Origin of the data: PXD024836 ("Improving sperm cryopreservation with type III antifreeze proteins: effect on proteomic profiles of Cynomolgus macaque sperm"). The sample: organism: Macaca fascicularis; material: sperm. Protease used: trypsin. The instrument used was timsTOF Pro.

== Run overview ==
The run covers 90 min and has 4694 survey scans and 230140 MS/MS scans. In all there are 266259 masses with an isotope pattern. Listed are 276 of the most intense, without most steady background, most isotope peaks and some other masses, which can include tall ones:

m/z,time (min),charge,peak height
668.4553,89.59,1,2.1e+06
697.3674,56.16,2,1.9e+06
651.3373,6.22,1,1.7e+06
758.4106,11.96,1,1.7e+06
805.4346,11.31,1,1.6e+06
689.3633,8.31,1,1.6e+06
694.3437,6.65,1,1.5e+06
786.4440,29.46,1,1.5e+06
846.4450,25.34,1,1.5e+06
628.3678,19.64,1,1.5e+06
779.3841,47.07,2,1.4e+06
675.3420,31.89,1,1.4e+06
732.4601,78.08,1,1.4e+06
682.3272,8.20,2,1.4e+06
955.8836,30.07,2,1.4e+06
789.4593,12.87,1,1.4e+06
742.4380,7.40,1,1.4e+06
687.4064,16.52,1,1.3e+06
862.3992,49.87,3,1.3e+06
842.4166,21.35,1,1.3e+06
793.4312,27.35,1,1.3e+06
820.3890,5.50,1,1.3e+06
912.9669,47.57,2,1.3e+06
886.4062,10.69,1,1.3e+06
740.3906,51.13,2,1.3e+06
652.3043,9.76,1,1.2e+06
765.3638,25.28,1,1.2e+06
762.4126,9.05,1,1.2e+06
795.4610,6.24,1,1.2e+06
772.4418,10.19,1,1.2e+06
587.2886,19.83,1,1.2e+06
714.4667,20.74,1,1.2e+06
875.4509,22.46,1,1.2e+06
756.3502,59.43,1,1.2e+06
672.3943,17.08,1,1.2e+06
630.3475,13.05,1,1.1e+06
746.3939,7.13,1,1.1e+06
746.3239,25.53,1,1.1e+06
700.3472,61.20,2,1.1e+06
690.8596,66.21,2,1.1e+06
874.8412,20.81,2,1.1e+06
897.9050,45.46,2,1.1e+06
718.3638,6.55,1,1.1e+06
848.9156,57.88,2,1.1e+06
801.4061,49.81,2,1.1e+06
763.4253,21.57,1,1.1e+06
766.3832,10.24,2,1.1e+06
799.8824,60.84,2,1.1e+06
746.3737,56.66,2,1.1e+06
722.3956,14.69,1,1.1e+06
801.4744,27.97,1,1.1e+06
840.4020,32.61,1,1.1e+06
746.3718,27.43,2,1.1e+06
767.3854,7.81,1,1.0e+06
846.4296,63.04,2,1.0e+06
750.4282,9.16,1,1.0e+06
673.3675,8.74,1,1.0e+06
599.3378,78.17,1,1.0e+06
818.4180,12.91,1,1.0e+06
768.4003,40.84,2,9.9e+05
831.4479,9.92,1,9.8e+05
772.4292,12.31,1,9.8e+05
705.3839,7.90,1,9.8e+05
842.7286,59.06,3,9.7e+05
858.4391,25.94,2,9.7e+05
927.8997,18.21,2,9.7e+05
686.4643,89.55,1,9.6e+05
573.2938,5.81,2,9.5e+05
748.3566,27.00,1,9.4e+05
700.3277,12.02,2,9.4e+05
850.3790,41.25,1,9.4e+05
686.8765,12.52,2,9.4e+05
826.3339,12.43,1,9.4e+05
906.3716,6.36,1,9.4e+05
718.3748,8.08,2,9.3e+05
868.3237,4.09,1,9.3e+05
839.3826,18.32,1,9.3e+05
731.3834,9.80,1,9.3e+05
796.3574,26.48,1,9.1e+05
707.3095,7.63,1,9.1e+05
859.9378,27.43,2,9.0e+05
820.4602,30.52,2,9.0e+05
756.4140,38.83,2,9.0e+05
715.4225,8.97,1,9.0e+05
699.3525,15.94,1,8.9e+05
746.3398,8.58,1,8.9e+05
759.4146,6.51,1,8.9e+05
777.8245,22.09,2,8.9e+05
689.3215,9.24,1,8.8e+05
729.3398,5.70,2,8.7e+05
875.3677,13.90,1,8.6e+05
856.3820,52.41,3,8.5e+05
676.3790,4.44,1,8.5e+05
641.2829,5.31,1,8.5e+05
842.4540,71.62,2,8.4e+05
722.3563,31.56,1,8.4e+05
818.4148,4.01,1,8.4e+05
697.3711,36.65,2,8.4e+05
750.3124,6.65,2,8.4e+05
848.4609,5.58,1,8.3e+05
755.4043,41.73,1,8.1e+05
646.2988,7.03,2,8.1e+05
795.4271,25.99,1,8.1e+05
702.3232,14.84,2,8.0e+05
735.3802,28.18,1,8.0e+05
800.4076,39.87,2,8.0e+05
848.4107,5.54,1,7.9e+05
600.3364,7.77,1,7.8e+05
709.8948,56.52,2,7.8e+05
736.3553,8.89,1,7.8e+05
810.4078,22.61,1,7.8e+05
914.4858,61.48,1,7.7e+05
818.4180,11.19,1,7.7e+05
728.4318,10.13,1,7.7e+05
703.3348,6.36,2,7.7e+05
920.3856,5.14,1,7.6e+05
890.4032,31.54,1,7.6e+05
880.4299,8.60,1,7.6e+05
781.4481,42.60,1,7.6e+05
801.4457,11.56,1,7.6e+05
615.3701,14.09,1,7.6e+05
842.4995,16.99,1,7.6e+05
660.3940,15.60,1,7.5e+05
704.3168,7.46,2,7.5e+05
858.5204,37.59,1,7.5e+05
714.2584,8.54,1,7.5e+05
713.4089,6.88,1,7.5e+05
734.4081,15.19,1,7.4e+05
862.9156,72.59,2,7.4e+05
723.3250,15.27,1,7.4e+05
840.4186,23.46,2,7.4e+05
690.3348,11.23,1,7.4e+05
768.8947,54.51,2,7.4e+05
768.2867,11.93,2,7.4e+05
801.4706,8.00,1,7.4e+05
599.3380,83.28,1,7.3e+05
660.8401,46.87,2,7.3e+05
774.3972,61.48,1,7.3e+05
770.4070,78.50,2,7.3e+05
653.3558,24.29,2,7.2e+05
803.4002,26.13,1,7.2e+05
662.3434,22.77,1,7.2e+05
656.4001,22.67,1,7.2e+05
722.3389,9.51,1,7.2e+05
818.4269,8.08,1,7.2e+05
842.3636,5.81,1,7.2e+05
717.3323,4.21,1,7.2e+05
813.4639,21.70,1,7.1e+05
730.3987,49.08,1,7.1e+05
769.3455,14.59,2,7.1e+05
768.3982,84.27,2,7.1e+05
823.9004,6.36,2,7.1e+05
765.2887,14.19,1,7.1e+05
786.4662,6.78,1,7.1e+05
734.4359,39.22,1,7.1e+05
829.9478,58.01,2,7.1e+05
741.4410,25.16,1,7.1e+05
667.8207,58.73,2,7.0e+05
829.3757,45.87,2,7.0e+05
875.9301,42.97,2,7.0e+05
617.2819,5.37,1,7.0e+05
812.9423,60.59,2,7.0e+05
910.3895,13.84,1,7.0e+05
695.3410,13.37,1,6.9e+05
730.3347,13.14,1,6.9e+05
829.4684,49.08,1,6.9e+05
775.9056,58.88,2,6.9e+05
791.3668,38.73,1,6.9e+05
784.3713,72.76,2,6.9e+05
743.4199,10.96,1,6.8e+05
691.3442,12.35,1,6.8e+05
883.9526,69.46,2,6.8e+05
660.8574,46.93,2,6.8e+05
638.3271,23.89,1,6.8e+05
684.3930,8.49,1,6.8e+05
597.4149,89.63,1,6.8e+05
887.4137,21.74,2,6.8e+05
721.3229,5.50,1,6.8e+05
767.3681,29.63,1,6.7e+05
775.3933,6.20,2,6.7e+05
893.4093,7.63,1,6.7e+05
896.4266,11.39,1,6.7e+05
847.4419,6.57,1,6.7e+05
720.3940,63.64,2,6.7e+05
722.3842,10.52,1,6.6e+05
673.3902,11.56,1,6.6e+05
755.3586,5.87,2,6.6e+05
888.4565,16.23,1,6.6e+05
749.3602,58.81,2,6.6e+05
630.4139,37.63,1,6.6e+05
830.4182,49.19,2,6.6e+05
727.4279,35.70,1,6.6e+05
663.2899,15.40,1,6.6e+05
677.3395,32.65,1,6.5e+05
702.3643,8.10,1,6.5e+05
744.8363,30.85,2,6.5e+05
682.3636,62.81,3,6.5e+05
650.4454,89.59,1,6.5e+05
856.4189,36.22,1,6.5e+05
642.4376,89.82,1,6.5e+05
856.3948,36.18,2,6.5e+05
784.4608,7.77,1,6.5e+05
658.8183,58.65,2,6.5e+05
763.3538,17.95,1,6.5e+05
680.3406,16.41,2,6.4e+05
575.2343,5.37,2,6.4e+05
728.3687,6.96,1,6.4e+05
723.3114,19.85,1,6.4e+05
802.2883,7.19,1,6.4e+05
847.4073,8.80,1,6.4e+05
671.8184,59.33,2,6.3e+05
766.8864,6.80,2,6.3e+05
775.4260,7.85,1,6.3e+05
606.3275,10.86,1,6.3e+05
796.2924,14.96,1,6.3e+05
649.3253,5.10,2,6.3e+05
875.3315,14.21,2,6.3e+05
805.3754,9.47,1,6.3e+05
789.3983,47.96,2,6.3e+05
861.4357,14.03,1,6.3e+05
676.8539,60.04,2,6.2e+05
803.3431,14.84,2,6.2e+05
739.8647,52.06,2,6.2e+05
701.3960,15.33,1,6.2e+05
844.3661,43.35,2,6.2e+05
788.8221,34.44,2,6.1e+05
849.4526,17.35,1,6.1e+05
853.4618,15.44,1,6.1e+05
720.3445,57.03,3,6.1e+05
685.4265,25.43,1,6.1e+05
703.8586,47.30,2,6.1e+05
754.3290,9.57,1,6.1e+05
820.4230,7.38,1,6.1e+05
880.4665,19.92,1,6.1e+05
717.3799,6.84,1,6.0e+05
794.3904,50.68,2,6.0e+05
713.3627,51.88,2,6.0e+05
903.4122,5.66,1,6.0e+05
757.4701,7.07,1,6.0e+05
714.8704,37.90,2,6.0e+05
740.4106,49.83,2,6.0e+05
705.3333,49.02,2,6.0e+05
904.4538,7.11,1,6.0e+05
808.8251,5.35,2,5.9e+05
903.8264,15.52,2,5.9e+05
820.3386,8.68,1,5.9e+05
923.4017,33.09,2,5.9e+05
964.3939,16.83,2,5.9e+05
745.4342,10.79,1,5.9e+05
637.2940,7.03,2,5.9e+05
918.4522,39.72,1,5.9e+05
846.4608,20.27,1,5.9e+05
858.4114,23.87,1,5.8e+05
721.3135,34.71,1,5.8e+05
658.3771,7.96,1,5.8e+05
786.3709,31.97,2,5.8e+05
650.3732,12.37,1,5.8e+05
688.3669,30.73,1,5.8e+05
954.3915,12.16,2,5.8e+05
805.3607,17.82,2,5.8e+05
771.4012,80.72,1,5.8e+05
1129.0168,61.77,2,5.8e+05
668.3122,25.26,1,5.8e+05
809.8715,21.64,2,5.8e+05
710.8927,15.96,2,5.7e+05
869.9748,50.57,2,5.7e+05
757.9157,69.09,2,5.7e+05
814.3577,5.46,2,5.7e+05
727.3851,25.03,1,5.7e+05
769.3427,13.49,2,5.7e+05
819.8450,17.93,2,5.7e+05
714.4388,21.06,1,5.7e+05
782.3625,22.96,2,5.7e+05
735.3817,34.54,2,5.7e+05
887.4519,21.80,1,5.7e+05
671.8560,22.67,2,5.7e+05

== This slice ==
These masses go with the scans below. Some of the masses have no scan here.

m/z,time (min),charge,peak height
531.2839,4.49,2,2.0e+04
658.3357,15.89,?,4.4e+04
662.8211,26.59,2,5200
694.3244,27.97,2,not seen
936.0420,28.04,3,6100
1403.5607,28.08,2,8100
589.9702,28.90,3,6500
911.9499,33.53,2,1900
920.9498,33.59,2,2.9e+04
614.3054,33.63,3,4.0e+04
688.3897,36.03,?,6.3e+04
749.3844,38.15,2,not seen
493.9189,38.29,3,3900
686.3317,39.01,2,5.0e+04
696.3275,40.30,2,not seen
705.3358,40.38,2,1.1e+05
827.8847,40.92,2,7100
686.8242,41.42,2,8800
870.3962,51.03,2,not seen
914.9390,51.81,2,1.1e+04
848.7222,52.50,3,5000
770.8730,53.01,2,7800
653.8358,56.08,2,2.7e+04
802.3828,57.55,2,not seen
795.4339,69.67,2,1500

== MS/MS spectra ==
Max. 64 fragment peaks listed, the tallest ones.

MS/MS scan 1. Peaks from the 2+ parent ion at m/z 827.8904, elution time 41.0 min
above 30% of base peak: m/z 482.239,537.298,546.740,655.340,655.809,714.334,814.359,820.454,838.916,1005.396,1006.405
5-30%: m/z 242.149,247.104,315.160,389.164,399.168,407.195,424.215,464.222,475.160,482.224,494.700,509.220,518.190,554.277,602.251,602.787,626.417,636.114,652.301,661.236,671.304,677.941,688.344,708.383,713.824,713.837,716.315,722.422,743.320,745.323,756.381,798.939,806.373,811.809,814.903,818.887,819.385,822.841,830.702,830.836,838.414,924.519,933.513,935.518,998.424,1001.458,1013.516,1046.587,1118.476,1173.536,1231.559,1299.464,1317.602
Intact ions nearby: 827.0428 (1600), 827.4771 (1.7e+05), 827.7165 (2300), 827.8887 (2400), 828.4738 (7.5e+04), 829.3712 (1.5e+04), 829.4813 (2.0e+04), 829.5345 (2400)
Proposed peptides:
#1 TGSVHC[Carbamidomethyl]YEAILYNK (prob. 80%)
What each peak is:
- y3-NH3, 407.20
- y3, 424.22
- b5-H2O, 464.22
- b5, 482.24
- y4, 537.30
- y10^2, 655.81
- p-H2O^2, 818.89
- p-NH3^2, 819.39
- b9, 1005.40
- b9 M+1, 1006.41
- y8, 1013.52
- b10, 1118.48
- y9, 1173.54
- b11, 1231.56

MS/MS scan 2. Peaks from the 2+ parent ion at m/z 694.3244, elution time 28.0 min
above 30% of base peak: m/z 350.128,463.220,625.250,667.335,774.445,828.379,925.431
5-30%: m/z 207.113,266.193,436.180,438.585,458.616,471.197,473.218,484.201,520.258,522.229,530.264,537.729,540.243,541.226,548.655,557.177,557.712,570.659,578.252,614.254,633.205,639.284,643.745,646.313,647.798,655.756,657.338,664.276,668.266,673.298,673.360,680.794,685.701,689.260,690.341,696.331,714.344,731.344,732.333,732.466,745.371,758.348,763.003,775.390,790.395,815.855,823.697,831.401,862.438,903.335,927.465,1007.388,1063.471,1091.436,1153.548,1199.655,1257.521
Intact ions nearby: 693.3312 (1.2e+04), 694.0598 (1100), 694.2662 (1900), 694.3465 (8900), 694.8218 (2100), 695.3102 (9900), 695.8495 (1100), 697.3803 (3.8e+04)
Proposed peptides:
#1 SFDIPPPPM[Oxidation]NEK (prob. 90%)
What each peak is:
- a2, 207.11
- b3, 350.13
- b4, 463.22
- y6-CH4SO, 667.34
- y6, 731.34
- y7, 828.38
- y8, 925.43
- y10, 1153.55

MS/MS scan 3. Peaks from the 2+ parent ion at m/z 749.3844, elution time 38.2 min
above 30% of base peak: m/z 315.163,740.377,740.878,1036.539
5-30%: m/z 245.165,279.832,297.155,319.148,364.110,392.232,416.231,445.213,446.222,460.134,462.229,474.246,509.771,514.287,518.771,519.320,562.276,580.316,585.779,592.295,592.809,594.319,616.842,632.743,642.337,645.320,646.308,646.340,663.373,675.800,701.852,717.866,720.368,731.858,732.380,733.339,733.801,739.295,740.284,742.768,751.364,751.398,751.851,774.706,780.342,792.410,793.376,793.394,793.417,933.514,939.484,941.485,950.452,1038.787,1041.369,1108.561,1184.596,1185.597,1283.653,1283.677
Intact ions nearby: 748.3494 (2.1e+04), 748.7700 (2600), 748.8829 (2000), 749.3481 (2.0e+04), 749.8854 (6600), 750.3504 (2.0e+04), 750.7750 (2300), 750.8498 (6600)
Proposed peptides:
#1 QSVFPFESGKPFK (prob. 99%)
What each peak is:
- b3-H2O, 297.16
- b3, 315.16
- b4, 462.23
- y9-H2O^2, 509.77
- y9^2, 518.77
- y4, 519.32
- int PFESGK, 646.31
- y6-NH3, 646.34
- y6, 663.37
- p-H2O^2, 740.38
- p-NH3^2, 740.88
- y7, 792.41
- y8, 939.48
- y9, 1036.54

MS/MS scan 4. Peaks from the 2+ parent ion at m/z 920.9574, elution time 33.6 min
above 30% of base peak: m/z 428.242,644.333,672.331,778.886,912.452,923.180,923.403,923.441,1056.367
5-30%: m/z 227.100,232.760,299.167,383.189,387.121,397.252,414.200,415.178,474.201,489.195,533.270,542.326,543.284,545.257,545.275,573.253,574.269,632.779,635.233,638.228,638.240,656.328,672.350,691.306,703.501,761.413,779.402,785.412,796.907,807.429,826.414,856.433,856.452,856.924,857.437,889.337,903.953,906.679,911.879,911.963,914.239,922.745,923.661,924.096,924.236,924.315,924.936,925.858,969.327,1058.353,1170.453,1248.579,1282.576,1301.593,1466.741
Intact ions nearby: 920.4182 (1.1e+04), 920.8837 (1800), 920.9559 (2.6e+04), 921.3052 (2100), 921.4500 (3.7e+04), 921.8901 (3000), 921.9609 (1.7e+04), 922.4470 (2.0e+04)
Proposed peptides:
#1 ERPPLPAC[Carbamidomethyl]EYSLPSPK (prob. 60%)
What each peak is:
- y4, 428.24
- y12-H2O^2, 672.33
- y15^2, 856.45
- p-H2O^2, 911.96
- p-NH3^2, 912.45
- y11, 1248.58
- b11-H2O, 1282.58

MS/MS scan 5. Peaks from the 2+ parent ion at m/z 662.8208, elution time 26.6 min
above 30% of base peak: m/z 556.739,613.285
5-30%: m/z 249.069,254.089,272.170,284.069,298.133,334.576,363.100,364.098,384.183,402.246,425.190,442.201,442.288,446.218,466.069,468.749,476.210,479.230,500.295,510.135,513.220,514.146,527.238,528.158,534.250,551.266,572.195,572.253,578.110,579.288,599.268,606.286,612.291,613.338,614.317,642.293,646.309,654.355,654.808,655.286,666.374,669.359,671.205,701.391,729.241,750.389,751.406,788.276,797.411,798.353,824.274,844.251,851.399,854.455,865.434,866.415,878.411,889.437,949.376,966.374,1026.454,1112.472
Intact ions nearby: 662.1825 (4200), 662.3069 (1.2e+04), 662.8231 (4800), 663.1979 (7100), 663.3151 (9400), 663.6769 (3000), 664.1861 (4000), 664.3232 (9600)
Proposed peptides:
#1 VLSC[Carbamidomethyl]DHNGGLPR (prob. 99%)
What each peak is:
- y2, 272.17
- b4-H2O, 442.20
- y9^2, 513.22
- b10^2, 527.24
- y10^2, 556.74
- y11^2, 613.29
- y6, 613.34
- y7, 750.39
- y8, 865.43
- y10, 1112.47

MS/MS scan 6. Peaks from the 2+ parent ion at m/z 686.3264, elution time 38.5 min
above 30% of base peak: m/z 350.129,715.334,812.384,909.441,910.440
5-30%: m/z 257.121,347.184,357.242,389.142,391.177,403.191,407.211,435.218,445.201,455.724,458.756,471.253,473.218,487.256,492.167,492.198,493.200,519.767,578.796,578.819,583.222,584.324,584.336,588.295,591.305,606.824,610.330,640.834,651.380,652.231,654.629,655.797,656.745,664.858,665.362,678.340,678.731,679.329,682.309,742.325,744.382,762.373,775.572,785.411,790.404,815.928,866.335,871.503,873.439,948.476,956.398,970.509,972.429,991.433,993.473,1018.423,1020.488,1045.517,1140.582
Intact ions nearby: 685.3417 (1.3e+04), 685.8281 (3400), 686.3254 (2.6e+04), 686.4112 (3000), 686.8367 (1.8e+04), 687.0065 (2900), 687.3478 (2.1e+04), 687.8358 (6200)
Relative to scan 2, this peptide measures about 16.00 Da lighter. The peaks in common include that scan's b3. Moved by the same mass: scan 2's y6 to 715.33, y7 to 812.38, y8 to 909.44.
Proposed peptides:
#1 SFDIPPPPMNEK (prob. 90%)
What each peak is:
- b3, 350.13
- b4-H2O, 445.20
- y6, 715.33
- y7, 812.38
- y8, 909.44

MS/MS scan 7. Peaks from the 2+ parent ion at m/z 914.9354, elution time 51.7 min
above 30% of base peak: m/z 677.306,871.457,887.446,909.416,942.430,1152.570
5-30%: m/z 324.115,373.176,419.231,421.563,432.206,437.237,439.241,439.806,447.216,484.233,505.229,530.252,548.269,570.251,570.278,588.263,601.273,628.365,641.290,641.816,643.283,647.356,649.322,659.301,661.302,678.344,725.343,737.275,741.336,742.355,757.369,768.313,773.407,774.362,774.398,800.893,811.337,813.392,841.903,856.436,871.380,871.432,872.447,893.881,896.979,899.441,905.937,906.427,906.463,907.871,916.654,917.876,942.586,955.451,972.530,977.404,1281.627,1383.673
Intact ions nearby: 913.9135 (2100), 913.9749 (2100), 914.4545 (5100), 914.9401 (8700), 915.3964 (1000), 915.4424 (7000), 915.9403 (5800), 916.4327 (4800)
Proposed peptides:
#1 FGIETEPIPEDIEDPK (prob. 90%)
What each peak is:
- int EPIP, 437.24
- b4, 447.22
- b5-H2O, 530.25
- b5, 548.27
- b6-H2O, 659.30
- b6, 677.31
- b7, 774.36
- b8, 887.45
- p-H2O^2, 905.94
- p-NH3^2, 906.43
- y8, 942.43
- y10, 1152.57
- y11, 1281.63

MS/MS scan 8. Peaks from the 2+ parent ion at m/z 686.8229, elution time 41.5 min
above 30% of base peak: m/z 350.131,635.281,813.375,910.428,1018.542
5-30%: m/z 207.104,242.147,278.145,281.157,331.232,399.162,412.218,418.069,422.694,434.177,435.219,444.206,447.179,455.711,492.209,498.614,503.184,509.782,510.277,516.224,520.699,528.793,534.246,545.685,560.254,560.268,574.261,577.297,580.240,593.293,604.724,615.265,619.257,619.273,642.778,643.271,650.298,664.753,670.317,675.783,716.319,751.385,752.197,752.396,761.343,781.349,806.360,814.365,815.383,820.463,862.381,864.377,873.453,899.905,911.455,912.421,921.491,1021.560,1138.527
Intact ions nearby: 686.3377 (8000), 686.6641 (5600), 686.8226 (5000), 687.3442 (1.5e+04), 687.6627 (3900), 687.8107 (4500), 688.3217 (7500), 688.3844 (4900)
Proposed peptides:
#1 SFDIPPPPMDEK (prob. 85%)
What each peak is:
- b3, 350.13
- y8^2, 455.71
- b5, 560.27
- y5, 619.27
- int PPPPMD, 635.28
- y6, 716.32
- y7, 813.38
- y8, 910.43
- y10, 1138.53

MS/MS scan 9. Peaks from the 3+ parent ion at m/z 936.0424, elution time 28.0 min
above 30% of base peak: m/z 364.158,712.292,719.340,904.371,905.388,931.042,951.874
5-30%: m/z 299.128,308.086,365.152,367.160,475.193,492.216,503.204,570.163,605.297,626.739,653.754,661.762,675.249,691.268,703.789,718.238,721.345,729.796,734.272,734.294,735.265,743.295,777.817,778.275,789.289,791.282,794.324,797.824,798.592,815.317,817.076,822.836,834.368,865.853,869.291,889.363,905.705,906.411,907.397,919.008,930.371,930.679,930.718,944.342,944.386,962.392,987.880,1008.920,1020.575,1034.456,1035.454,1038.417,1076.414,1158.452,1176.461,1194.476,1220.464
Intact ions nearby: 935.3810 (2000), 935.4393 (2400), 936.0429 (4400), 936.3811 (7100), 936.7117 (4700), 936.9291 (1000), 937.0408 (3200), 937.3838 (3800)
Proposed peptides:
#1 TDVSGNC[Carbamidomethyl]GIGDSGYTQC[Carbamidomethyl]EADNLQC[Carbamidomethyl]GK (prob. 90%)
What each peak is:
- y3, 364.16
- y4-NH3, 475.19
- y4, 492.22
- y5, 605.30
- y11^2, 661.76
- y12-NH3^2, 703.79
- y12^2, 712.29
- y6, 719.34
- b7, 734.27
- b8, 791.28
- y7, 834.37
- y15^2, 865.85
- b9, 904.37
- y8, 905.39
- p-NH3^3, 930.37
- b10-NH3, 944.39
- y17^2, 951.87
- y9, 1034.46
- y9 M+1, 1035.45
- b11, 1076.41
- y10-H2O, 1176.46
- y10, 1194.48
- b13, 1220.46

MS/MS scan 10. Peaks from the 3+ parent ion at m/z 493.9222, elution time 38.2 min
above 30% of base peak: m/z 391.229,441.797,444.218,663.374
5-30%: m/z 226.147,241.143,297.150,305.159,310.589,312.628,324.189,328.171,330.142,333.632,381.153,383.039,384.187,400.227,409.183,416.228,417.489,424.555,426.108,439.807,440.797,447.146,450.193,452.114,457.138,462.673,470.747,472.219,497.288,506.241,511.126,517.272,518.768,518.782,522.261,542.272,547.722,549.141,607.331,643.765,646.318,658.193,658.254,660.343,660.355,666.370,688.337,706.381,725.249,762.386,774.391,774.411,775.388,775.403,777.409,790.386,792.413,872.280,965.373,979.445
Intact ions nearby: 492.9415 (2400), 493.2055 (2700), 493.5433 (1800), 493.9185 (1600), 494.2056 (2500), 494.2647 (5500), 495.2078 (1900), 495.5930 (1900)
Proposed peptides:
#1 QS[Dehydrated]VFPFESGKPFK (prob. 35%)
What each peak is:
- b3, 297.15
- y3, 391.23
- b4, 444.22
- y9^2, 518.77
- a6, 660.34
- y6, 663.37
- b6, 688.34
- y7-H2O, 774.41
- y7-NH3, 775.39
- y7, 792.41

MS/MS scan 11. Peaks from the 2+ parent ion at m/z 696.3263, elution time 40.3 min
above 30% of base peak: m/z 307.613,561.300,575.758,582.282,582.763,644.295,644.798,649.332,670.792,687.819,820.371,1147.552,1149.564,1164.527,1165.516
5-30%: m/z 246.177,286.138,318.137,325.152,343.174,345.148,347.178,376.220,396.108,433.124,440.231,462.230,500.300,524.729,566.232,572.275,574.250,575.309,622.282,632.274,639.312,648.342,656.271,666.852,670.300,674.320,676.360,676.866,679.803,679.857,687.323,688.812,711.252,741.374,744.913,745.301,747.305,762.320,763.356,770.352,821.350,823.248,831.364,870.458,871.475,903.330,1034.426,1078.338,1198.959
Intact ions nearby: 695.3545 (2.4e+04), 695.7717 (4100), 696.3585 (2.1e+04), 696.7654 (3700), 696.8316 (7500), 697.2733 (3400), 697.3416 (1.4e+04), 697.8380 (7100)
Proposed peptides:
#1 NLNT[Dehydrated]FGDSWEVK (prob. 85%)
What each peak is:
- y2, 246.18
- b3-NH3, 325.15
- y4, 561.30
- b5, 572.28
- y10-NH3^2, 574.25
- y10^2, 582.76
- y11^2, 639.31
- y5, 648.34
- p-H2O^2, 687.32
- p-NH3^2, 687.82
- y6, 763.36
- y7, 820.37
- b8, 831.36
- y10, 1164.53

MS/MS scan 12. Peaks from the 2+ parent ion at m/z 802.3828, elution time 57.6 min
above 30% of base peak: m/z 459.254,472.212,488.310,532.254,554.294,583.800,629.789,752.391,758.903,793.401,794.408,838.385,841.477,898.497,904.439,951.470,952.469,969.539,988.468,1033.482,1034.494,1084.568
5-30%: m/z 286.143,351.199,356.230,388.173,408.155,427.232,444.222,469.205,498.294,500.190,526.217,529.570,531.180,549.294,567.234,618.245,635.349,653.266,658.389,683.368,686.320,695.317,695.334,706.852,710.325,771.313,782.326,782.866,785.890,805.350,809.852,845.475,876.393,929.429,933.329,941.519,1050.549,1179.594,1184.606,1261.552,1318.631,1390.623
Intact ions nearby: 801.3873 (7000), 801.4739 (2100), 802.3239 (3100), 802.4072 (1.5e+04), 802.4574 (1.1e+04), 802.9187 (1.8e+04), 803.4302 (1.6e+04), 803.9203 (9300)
Proposed peptides:
#1 PTSWVESWNEQIK (prob. 65%)
What each peak is:
- b4, 472.21
- y7, 904.44
- y8, 1033.48
- y8 M+1, 1034.49
- y10, 1318.63

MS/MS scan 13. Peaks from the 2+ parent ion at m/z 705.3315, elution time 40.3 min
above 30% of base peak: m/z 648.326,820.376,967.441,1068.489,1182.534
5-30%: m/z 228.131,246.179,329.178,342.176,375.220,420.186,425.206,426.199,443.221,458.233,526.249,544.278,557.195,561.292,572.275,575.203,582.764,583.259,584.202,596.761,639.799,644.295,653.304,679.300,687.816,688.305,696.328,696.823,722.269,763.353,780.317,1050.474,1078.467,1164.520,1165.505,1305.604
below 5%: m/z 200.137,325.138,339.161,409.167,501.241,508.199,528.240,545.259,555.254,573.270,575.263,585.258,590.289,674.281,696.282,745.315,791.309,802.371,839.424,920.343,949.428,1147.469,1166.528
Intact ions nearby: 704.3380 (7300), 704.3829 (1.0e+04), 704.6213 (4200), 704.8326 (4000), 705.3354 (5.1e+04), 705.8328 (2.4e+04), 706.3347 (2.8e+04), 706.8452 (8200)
Against scan 11, this peptide measures about 18.01 Da heavier. Recurring here: that scan's y2, y4, y6 and y7. Moved by the same mass: scan 11's b5 to 590.29, y10 to 1182.53.
Proposed peptides:
#1 NLNTFGDSWEVK (prob. 99%)
What each peak is:
- a2, 200.14
- b2, 228.13
- y2, 246.18
- int LNT, 329.18
- b3, 342.18
- y3, 375.22
- int NTFG, 420.19
- b4-H2O, 425.21
- b4-NH3, 426.20
- b4, 443.22
- y4-NH3, 544.28
- y4, 561.29
- b5-H2O, 572.28
- b5-NH3, 573.27
- y10-H2O^2, 582.76
- y10-NH3^2, 583.26
- b5, 590.29
- y11-NH3^2, 639.80
- y5, 648.33
- p-H2O^2, 696.33
- p-NH3^2, 696.82
- b7-NH3, 745.32
- y6, 763.35
- y7-H2O, 802.37
- y7, 820.38
- y8-H2O, 949.43
- y8, 967.44
- y9-H2O, 1050.47
- y9, 1068.49
- b10-NH3, 1147.47
- y10-H2O, 1164.52
- y10-NH3, 1165.51
- y10, 1182.53

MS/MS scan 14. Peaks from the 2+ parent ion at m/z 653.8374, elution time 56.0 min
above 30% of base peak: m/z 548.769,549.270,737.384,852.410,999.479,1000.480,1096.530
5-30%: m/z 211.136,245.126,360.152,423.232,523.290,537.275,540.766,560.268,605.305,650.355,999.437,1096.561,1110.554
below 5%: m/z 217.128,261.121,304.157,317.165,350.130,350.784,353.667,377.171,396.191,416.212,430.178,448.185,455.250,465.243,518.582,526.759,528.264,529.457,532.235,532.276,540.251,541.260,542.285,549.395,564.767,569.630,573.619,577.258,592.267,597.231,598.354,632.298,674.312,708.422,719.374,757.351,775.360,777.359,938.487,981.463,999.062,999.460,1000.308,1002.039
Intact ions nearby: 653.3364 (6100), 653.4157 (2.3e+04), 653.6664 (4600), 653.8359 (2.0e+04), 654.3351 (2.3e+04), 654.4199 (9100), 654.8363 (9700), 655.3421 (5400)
Proposed peptides:
#1 PLPFDSLNTFR (prob. 99%)
What each peak is:
- int PF, 245.13
- y5-NH3^2, 317.17
- int FDS, 350.13
- int PFD, 360.15
- int SLNT, 416.21
- y3, 423.23
- y4, 537.28
- y9-NH3^2, 540.25
- y9^2, 548.77
- y9^2 M+1, 549.27
- int PFDSL, 560.27
- y10^2, 605.31
- y5, 650.36
- int PFDSLN, 674.31
- y6-H2O, 719.37
- y6, 737.38
- y7, 852.41
- y8-H2O, 981.46
- y8, 999.48
- y8 M+1, 1000.48
- y9, 1096.53

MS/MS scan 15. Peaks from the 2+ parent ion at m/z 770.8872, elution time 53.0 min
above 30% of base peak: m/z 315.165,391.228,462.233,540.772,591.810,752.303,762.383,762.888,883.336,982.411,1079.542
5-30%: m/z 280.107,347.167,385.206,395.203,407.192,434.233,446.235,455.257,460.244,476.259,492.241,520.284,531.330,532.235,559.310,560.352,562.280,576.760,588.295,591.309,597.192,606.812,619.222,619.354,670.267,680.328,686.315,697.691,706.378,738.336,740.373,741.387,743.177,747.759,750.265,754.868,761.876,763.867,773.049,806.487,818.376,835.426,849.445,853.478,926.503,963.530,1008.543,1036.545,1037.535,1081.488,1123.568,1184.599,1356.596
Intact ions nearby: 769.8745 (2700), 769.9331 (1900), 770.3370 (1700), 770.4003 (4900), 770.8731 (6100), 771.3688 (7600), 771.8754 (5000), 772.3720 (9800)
Relative to scan 3, the neutral mass is about 43.01 Da heavier. The peaks in common include that scan's b3 and b4. Moved by the same mass: scan 3's y6 to 706.38, y7 to 835.43, y9 to 1079.54.
Proposed peptides:
#1 QSVFPFESGK[Carbamyl]PFK (prob. 85%)
What each peak is:
- b3, 315.17
- y3, 391.23
- b4, 462.23
- y5, 619.35
- y6, 706.38
- p-H2O^2, 761.88
- p-NH3^2, 762.38
- p-NH3^2 M+1, 762.89
- b7-NH3, 818.38
- y7, 835.43
- y9, 1079.54

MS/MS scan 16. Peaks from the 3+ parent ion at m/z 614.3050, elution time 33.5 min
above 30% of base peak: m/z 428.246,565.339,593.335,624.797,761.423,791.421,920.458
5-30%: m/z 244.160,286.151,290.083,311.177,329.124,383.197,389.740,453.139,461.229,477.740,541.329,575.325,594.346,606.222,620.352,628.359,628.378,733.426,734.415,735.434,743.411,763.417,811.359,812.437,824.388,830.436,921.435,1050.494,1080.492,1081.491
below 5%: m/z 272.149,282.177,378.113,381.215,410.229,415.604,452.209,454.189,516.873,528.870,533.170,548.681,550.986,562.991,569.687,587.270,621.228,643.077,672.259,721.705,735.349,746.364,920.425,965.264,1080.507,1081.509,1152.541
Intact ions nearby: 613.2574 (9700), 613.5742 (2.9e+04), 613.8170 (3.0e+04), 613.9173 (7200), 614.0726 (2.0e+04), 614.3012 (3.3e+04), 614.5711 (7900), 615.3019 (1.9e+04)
Proposed peptides:
#1 ERPPLPAC[Carbamidomethyl]EYSLPSPK (prob. 99%)
What each peak is:
- y2, 244.16
- int LPA, 282.18
- b2, 286.15
- int PAC[Carbamidomethyl], 329.12
- b7^2, 381.22
- b3, 383.20
- y4, 428.25
- int C[Carbamidomethyl]EY, 453.14
- b8^2, 461.23
- y5, 541.33
- a5, 565.34
- b5-H2O, 575.33
- b5, 593.34
- int PAC[Carbamidomethyl]EY, 621.23
- y11^2, 624.80
- y6, 628.36
- a7, 733.43
- b7-H2O, 743.41
- b7, 761.42
- y7, 791.42
- y8, 920.46
- b9, 1050.49
- y9, 1080.49
- y9 M+1, 1081.49

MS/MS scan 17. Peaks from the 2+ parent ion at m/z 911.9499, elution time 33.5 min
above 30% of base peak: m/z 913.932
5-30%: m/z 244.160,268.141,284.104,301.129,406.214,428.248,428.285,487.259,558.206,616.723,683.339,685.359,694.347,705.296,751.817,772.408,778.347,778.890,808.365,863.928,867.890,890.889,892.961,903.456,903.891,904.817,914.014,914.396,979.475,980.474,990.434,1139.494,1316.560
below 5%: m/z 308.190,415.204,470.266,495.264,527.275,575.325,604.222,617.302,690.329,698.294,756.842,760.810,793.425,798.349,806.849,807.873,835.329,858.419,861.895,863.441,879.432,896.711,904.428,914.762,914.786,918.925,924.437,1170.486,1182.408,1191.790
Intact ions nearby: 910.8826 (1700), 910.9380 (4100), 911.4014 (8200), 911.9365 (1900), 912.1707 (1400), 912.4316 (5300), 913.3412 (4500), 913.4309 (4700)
Proposed peptides: no confident match

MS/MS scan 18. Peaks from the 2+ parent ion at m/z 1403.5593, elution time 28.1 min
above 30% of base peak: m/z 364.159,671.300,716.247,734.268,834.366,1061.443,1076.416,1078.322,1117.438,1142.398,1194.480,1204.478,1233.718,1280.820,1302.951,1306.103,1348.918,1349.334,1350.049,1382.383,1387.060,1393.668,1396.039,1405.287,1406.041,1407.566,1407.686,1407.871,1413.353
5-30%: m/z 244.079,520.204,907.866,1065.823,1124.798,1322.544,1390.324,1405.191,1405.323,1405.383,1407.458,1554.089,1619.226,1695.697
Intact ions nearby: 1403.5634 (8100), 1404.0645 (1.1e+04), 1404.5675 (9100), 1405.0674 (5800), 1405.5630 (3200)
Same neutral mass as scan 9, at another charge and at about the same time. Recurring here: that scan's b7, b11, y3, y7 and y10.
Proposed peptides:
#1 TDVSGNC[Carbamidomethyl]GIGDSGYTQC[Carbamidomethyl]EADNLQC[Carbamidomethyl]GK (prob. 60%)
What each peak is:
- y3, 364.16
- b7, 734.27
- y7, 834.37
- b11, 1076.42
- y10, 1194.48
- y11, 1322.54

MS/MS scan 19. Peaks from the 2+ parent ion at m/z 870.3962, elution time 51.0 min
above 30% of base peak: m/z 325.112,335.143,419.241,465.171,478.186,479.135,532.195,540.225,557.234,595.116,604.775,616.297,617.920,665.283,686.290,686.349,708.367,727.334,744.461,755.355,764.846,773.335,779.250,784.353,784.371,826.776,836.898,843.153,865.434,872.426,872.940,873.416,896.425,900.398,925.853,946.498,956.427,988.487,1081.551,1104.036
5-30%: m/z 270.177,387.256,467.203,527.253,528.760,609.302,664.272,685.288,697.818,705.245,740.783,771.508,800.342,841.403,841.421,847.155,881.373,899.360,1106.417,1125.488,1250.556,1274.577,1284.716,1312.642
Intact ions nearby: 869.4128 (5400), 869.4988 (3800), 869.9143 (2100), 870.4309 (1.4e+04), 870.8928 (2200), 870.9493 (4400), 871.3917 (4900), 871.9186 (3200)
Proposed peptides:
#1 VGGEFFFDPQPADASR (prob. 90%)
What each peak is:
- y6, 616.30
- y7-NH3, 727.33
- b7, 784.37
- y8, 841.42
- b8-H2O, 881.37
- y9, 956.43
- y11, 1250.56
- b12-H2O, 1274.58

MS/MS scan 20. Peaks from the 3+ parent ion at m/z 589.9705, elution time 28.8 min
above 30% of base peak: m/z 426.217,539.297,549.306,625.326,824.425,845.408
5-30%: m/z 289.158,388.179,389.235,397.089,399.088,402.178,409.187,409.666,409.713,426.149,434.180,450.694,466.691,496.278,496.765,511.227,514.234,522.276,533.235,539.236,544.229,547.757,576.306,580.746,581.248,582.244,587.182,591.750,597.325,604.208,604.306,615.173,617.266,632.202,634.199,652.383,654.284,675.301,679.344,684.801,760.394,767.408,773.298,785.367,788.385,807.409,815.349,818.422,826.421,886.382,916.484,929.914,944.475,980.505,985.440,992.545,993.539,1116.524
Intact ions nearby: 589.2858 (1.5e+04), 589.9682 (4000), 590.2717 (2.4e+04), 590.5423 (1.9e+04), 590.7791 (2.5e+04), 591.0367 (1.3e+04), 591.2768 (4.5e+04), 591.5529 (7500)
Proposed peptides:
#1 LRPEEYGVGDLIHNR (prob. 99%)
What each peak is:
- y2, 289.16
- y3-NH3, 409.19
- y3, 426.22
- b4, 496.28
- y4-NH3, 522.28
- y4, 539.30
- b5, 625.33
- y5, 652.38
- a6, 760.39
- y6, 767.41
- b6, 788.39
- y7-NH3, 807.41
- y7, 824.43
- b7, 845.41
- a8, 916.48
- b8, 944.48
- y9, 980.51
- b10, 1116.52

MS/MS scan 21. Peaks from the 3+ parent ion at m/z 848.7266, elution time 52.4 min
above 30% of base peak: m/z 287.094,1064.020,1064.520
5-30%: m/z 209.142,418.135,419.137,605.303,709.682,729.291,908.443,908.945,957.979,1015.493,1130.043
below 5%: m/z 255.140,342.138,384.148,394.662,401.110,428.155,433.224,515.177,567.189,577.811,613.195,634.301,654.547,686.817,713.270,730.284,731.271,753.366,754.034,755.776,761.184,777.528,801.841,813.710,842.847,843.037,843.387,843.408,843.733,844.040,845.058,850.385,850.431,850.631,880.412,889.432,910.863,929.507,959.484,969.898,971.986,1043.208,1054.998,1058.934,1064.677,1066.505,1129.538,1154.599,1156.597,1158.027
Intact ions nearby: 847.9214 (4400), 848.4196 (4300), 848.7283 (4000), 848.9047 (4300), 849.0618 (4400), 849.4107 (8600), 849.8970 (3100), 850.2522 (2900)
Proposed peptides:
#1 DGNMPDVPSHPQDPQGPSLEWLK (prob. 90%)
What each peak is:
- b3, 287.09
- b4-NH3, 401.11
- b4, 418.14
- b5, 515.18
- y10^2, 577.81
- b6-NH3, 613.20
- b7, 729.29
- y20^3, 753.37
- p-NH3^3, 843.04
- y16^2, 908.44
- y16^2 M+1, 908.95
- y8, 929.51
- y17^2, 957.98
- y18^2, 1015.49
- y19-H2O^2, 1055.00
- y19^2, 1064.02
- y19^2 M+1, 1064.52
- y20^2, 1129.54
- y10, 1154.60

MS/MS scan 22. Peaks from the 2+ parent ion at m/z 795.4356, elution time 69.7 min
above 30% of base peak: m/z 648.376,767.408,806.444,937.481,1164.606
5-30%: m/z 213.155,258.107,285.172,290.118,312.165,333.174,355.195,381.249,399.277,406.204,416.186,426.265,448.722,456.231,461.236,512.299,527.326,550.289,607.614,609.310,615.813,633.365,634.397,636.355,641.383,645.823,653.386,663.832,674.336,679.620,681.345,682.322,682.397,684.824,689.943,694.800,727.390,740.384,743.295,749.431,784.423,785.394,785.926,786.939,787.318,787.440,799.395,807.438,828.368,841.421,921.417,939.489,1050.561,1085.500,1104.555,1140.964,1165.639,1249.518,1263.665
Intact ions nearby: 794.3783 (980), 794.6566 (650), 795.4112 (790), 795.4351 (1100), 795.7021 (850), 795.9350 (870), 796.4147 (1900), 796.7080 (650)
Proposed peptides:
#1 VLNVNLMGTFNVIR (prob. 99%)
What each peak is:
- b2, 213.16
- b4, 426.27
- b6-NH3, 636.36
- y5, 648.38
- b6, 653.39
- y6, 749.43
- b7-NH3, 767.41
- b7, 784.42
- y7, 806.44
- y8, 937.48
- y9, 1050.56
- y10, 1164.61
- y11, 1263.67

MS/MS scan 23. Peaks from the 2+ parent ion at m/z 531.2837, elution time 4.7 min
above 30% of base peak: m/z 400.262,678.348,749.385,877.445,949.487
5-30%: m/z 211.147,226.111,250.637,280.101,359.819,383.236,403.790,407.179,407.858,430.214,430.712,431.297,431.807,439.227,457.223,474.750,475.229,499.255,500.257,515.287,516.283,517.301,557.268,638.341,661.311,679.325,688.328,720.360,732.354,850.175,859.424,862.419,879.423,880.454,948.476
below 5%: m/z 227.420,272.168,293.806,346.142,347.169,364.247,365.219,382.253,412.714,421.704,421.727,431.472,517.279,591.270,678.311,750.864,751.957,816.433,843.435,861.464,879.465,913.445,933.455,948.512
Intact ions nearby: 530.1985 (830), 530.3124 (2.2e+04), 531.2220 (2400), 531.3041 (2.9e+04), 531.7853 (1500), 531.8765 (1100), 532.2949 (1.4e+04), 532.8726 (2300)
Proposed peptides:
#1 IAQAYDKPR (prob. 99%)
What each peak is:
- y2, 272.17
- y3-H2O, 382.25
- y3-NH3, 383.24
- y3, 400.26
- y7-H2O^2, 430.21
- y7-NH3^2, 430.71
- y7^2, 439.23
- y8^2, 474.75
- y4, 515.29
- y5, 678.35
- y6-NH3, 732.35
- y6, 749.39
- y7-H2O, 859.42
- y7, 877.45
- y8, 948.48

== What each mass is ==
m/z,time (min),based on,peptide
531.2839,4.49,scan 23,IAQAYDKPR
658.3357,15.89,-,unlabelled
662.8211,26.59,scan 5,VLSC[Carbamidomethyl]DHNGGLPR
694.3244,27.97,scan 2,SFDIPPPPM[Oxidation]NEK
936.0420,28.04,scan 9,TDVSGNC[Carbamidomethyl]GIGDSGYTQC[Carbamidomethyl]EADNLQC[Carbamidomethyl]GK
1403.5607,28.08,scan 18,TDVSGNC[Carbamidomethyl]GIGDSGYTQC[Carbamidomethyl]EADNLQC[Carbamidomethyl]GK (uncertain)
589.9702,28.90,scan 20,LRPEEYGVGDLIHNR
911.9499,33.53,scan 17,unlabelled
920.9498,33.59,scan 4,ERPPLPAC[Carbamidomethyl]EYSLPSPK (uncertain)
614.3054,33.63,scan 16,ERPPLPAC[Carbamidomethyl]EYSLPSPK
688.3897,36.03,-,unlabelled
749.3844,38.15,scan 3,QSVFPFESGKPFK
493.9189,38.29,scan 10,QS[Dehydrated]VFPFESGKPFK (only a guess)
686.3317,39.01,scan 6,SFDIPPPPMNEK
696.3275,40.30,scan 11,NLNT[Dehydrated]FGDSWEVK
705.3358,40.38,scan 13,NLNTFGDSWEVK
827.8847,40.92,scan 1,TGSVHC[Carbamidomethyl]YEAILYNK (uncertain)
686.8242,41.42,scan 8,SFDIPPPPMDEK
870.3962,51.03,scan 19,VGGEFFFDPQPADASR
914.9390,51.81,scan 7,FGIETEPIPEDIEDPK
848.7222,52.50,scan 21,DGNMPDVPSHPQDPQGPSLEWLK
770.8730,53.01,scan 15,QSVFPFESGK[Carbamyl]PFK
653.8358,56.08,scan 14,PLPFDSLNTFR
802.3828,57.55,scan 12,PTSWVESWNEQIK (uncertain)
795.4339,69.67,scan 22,VLNVNLMGTFNVIR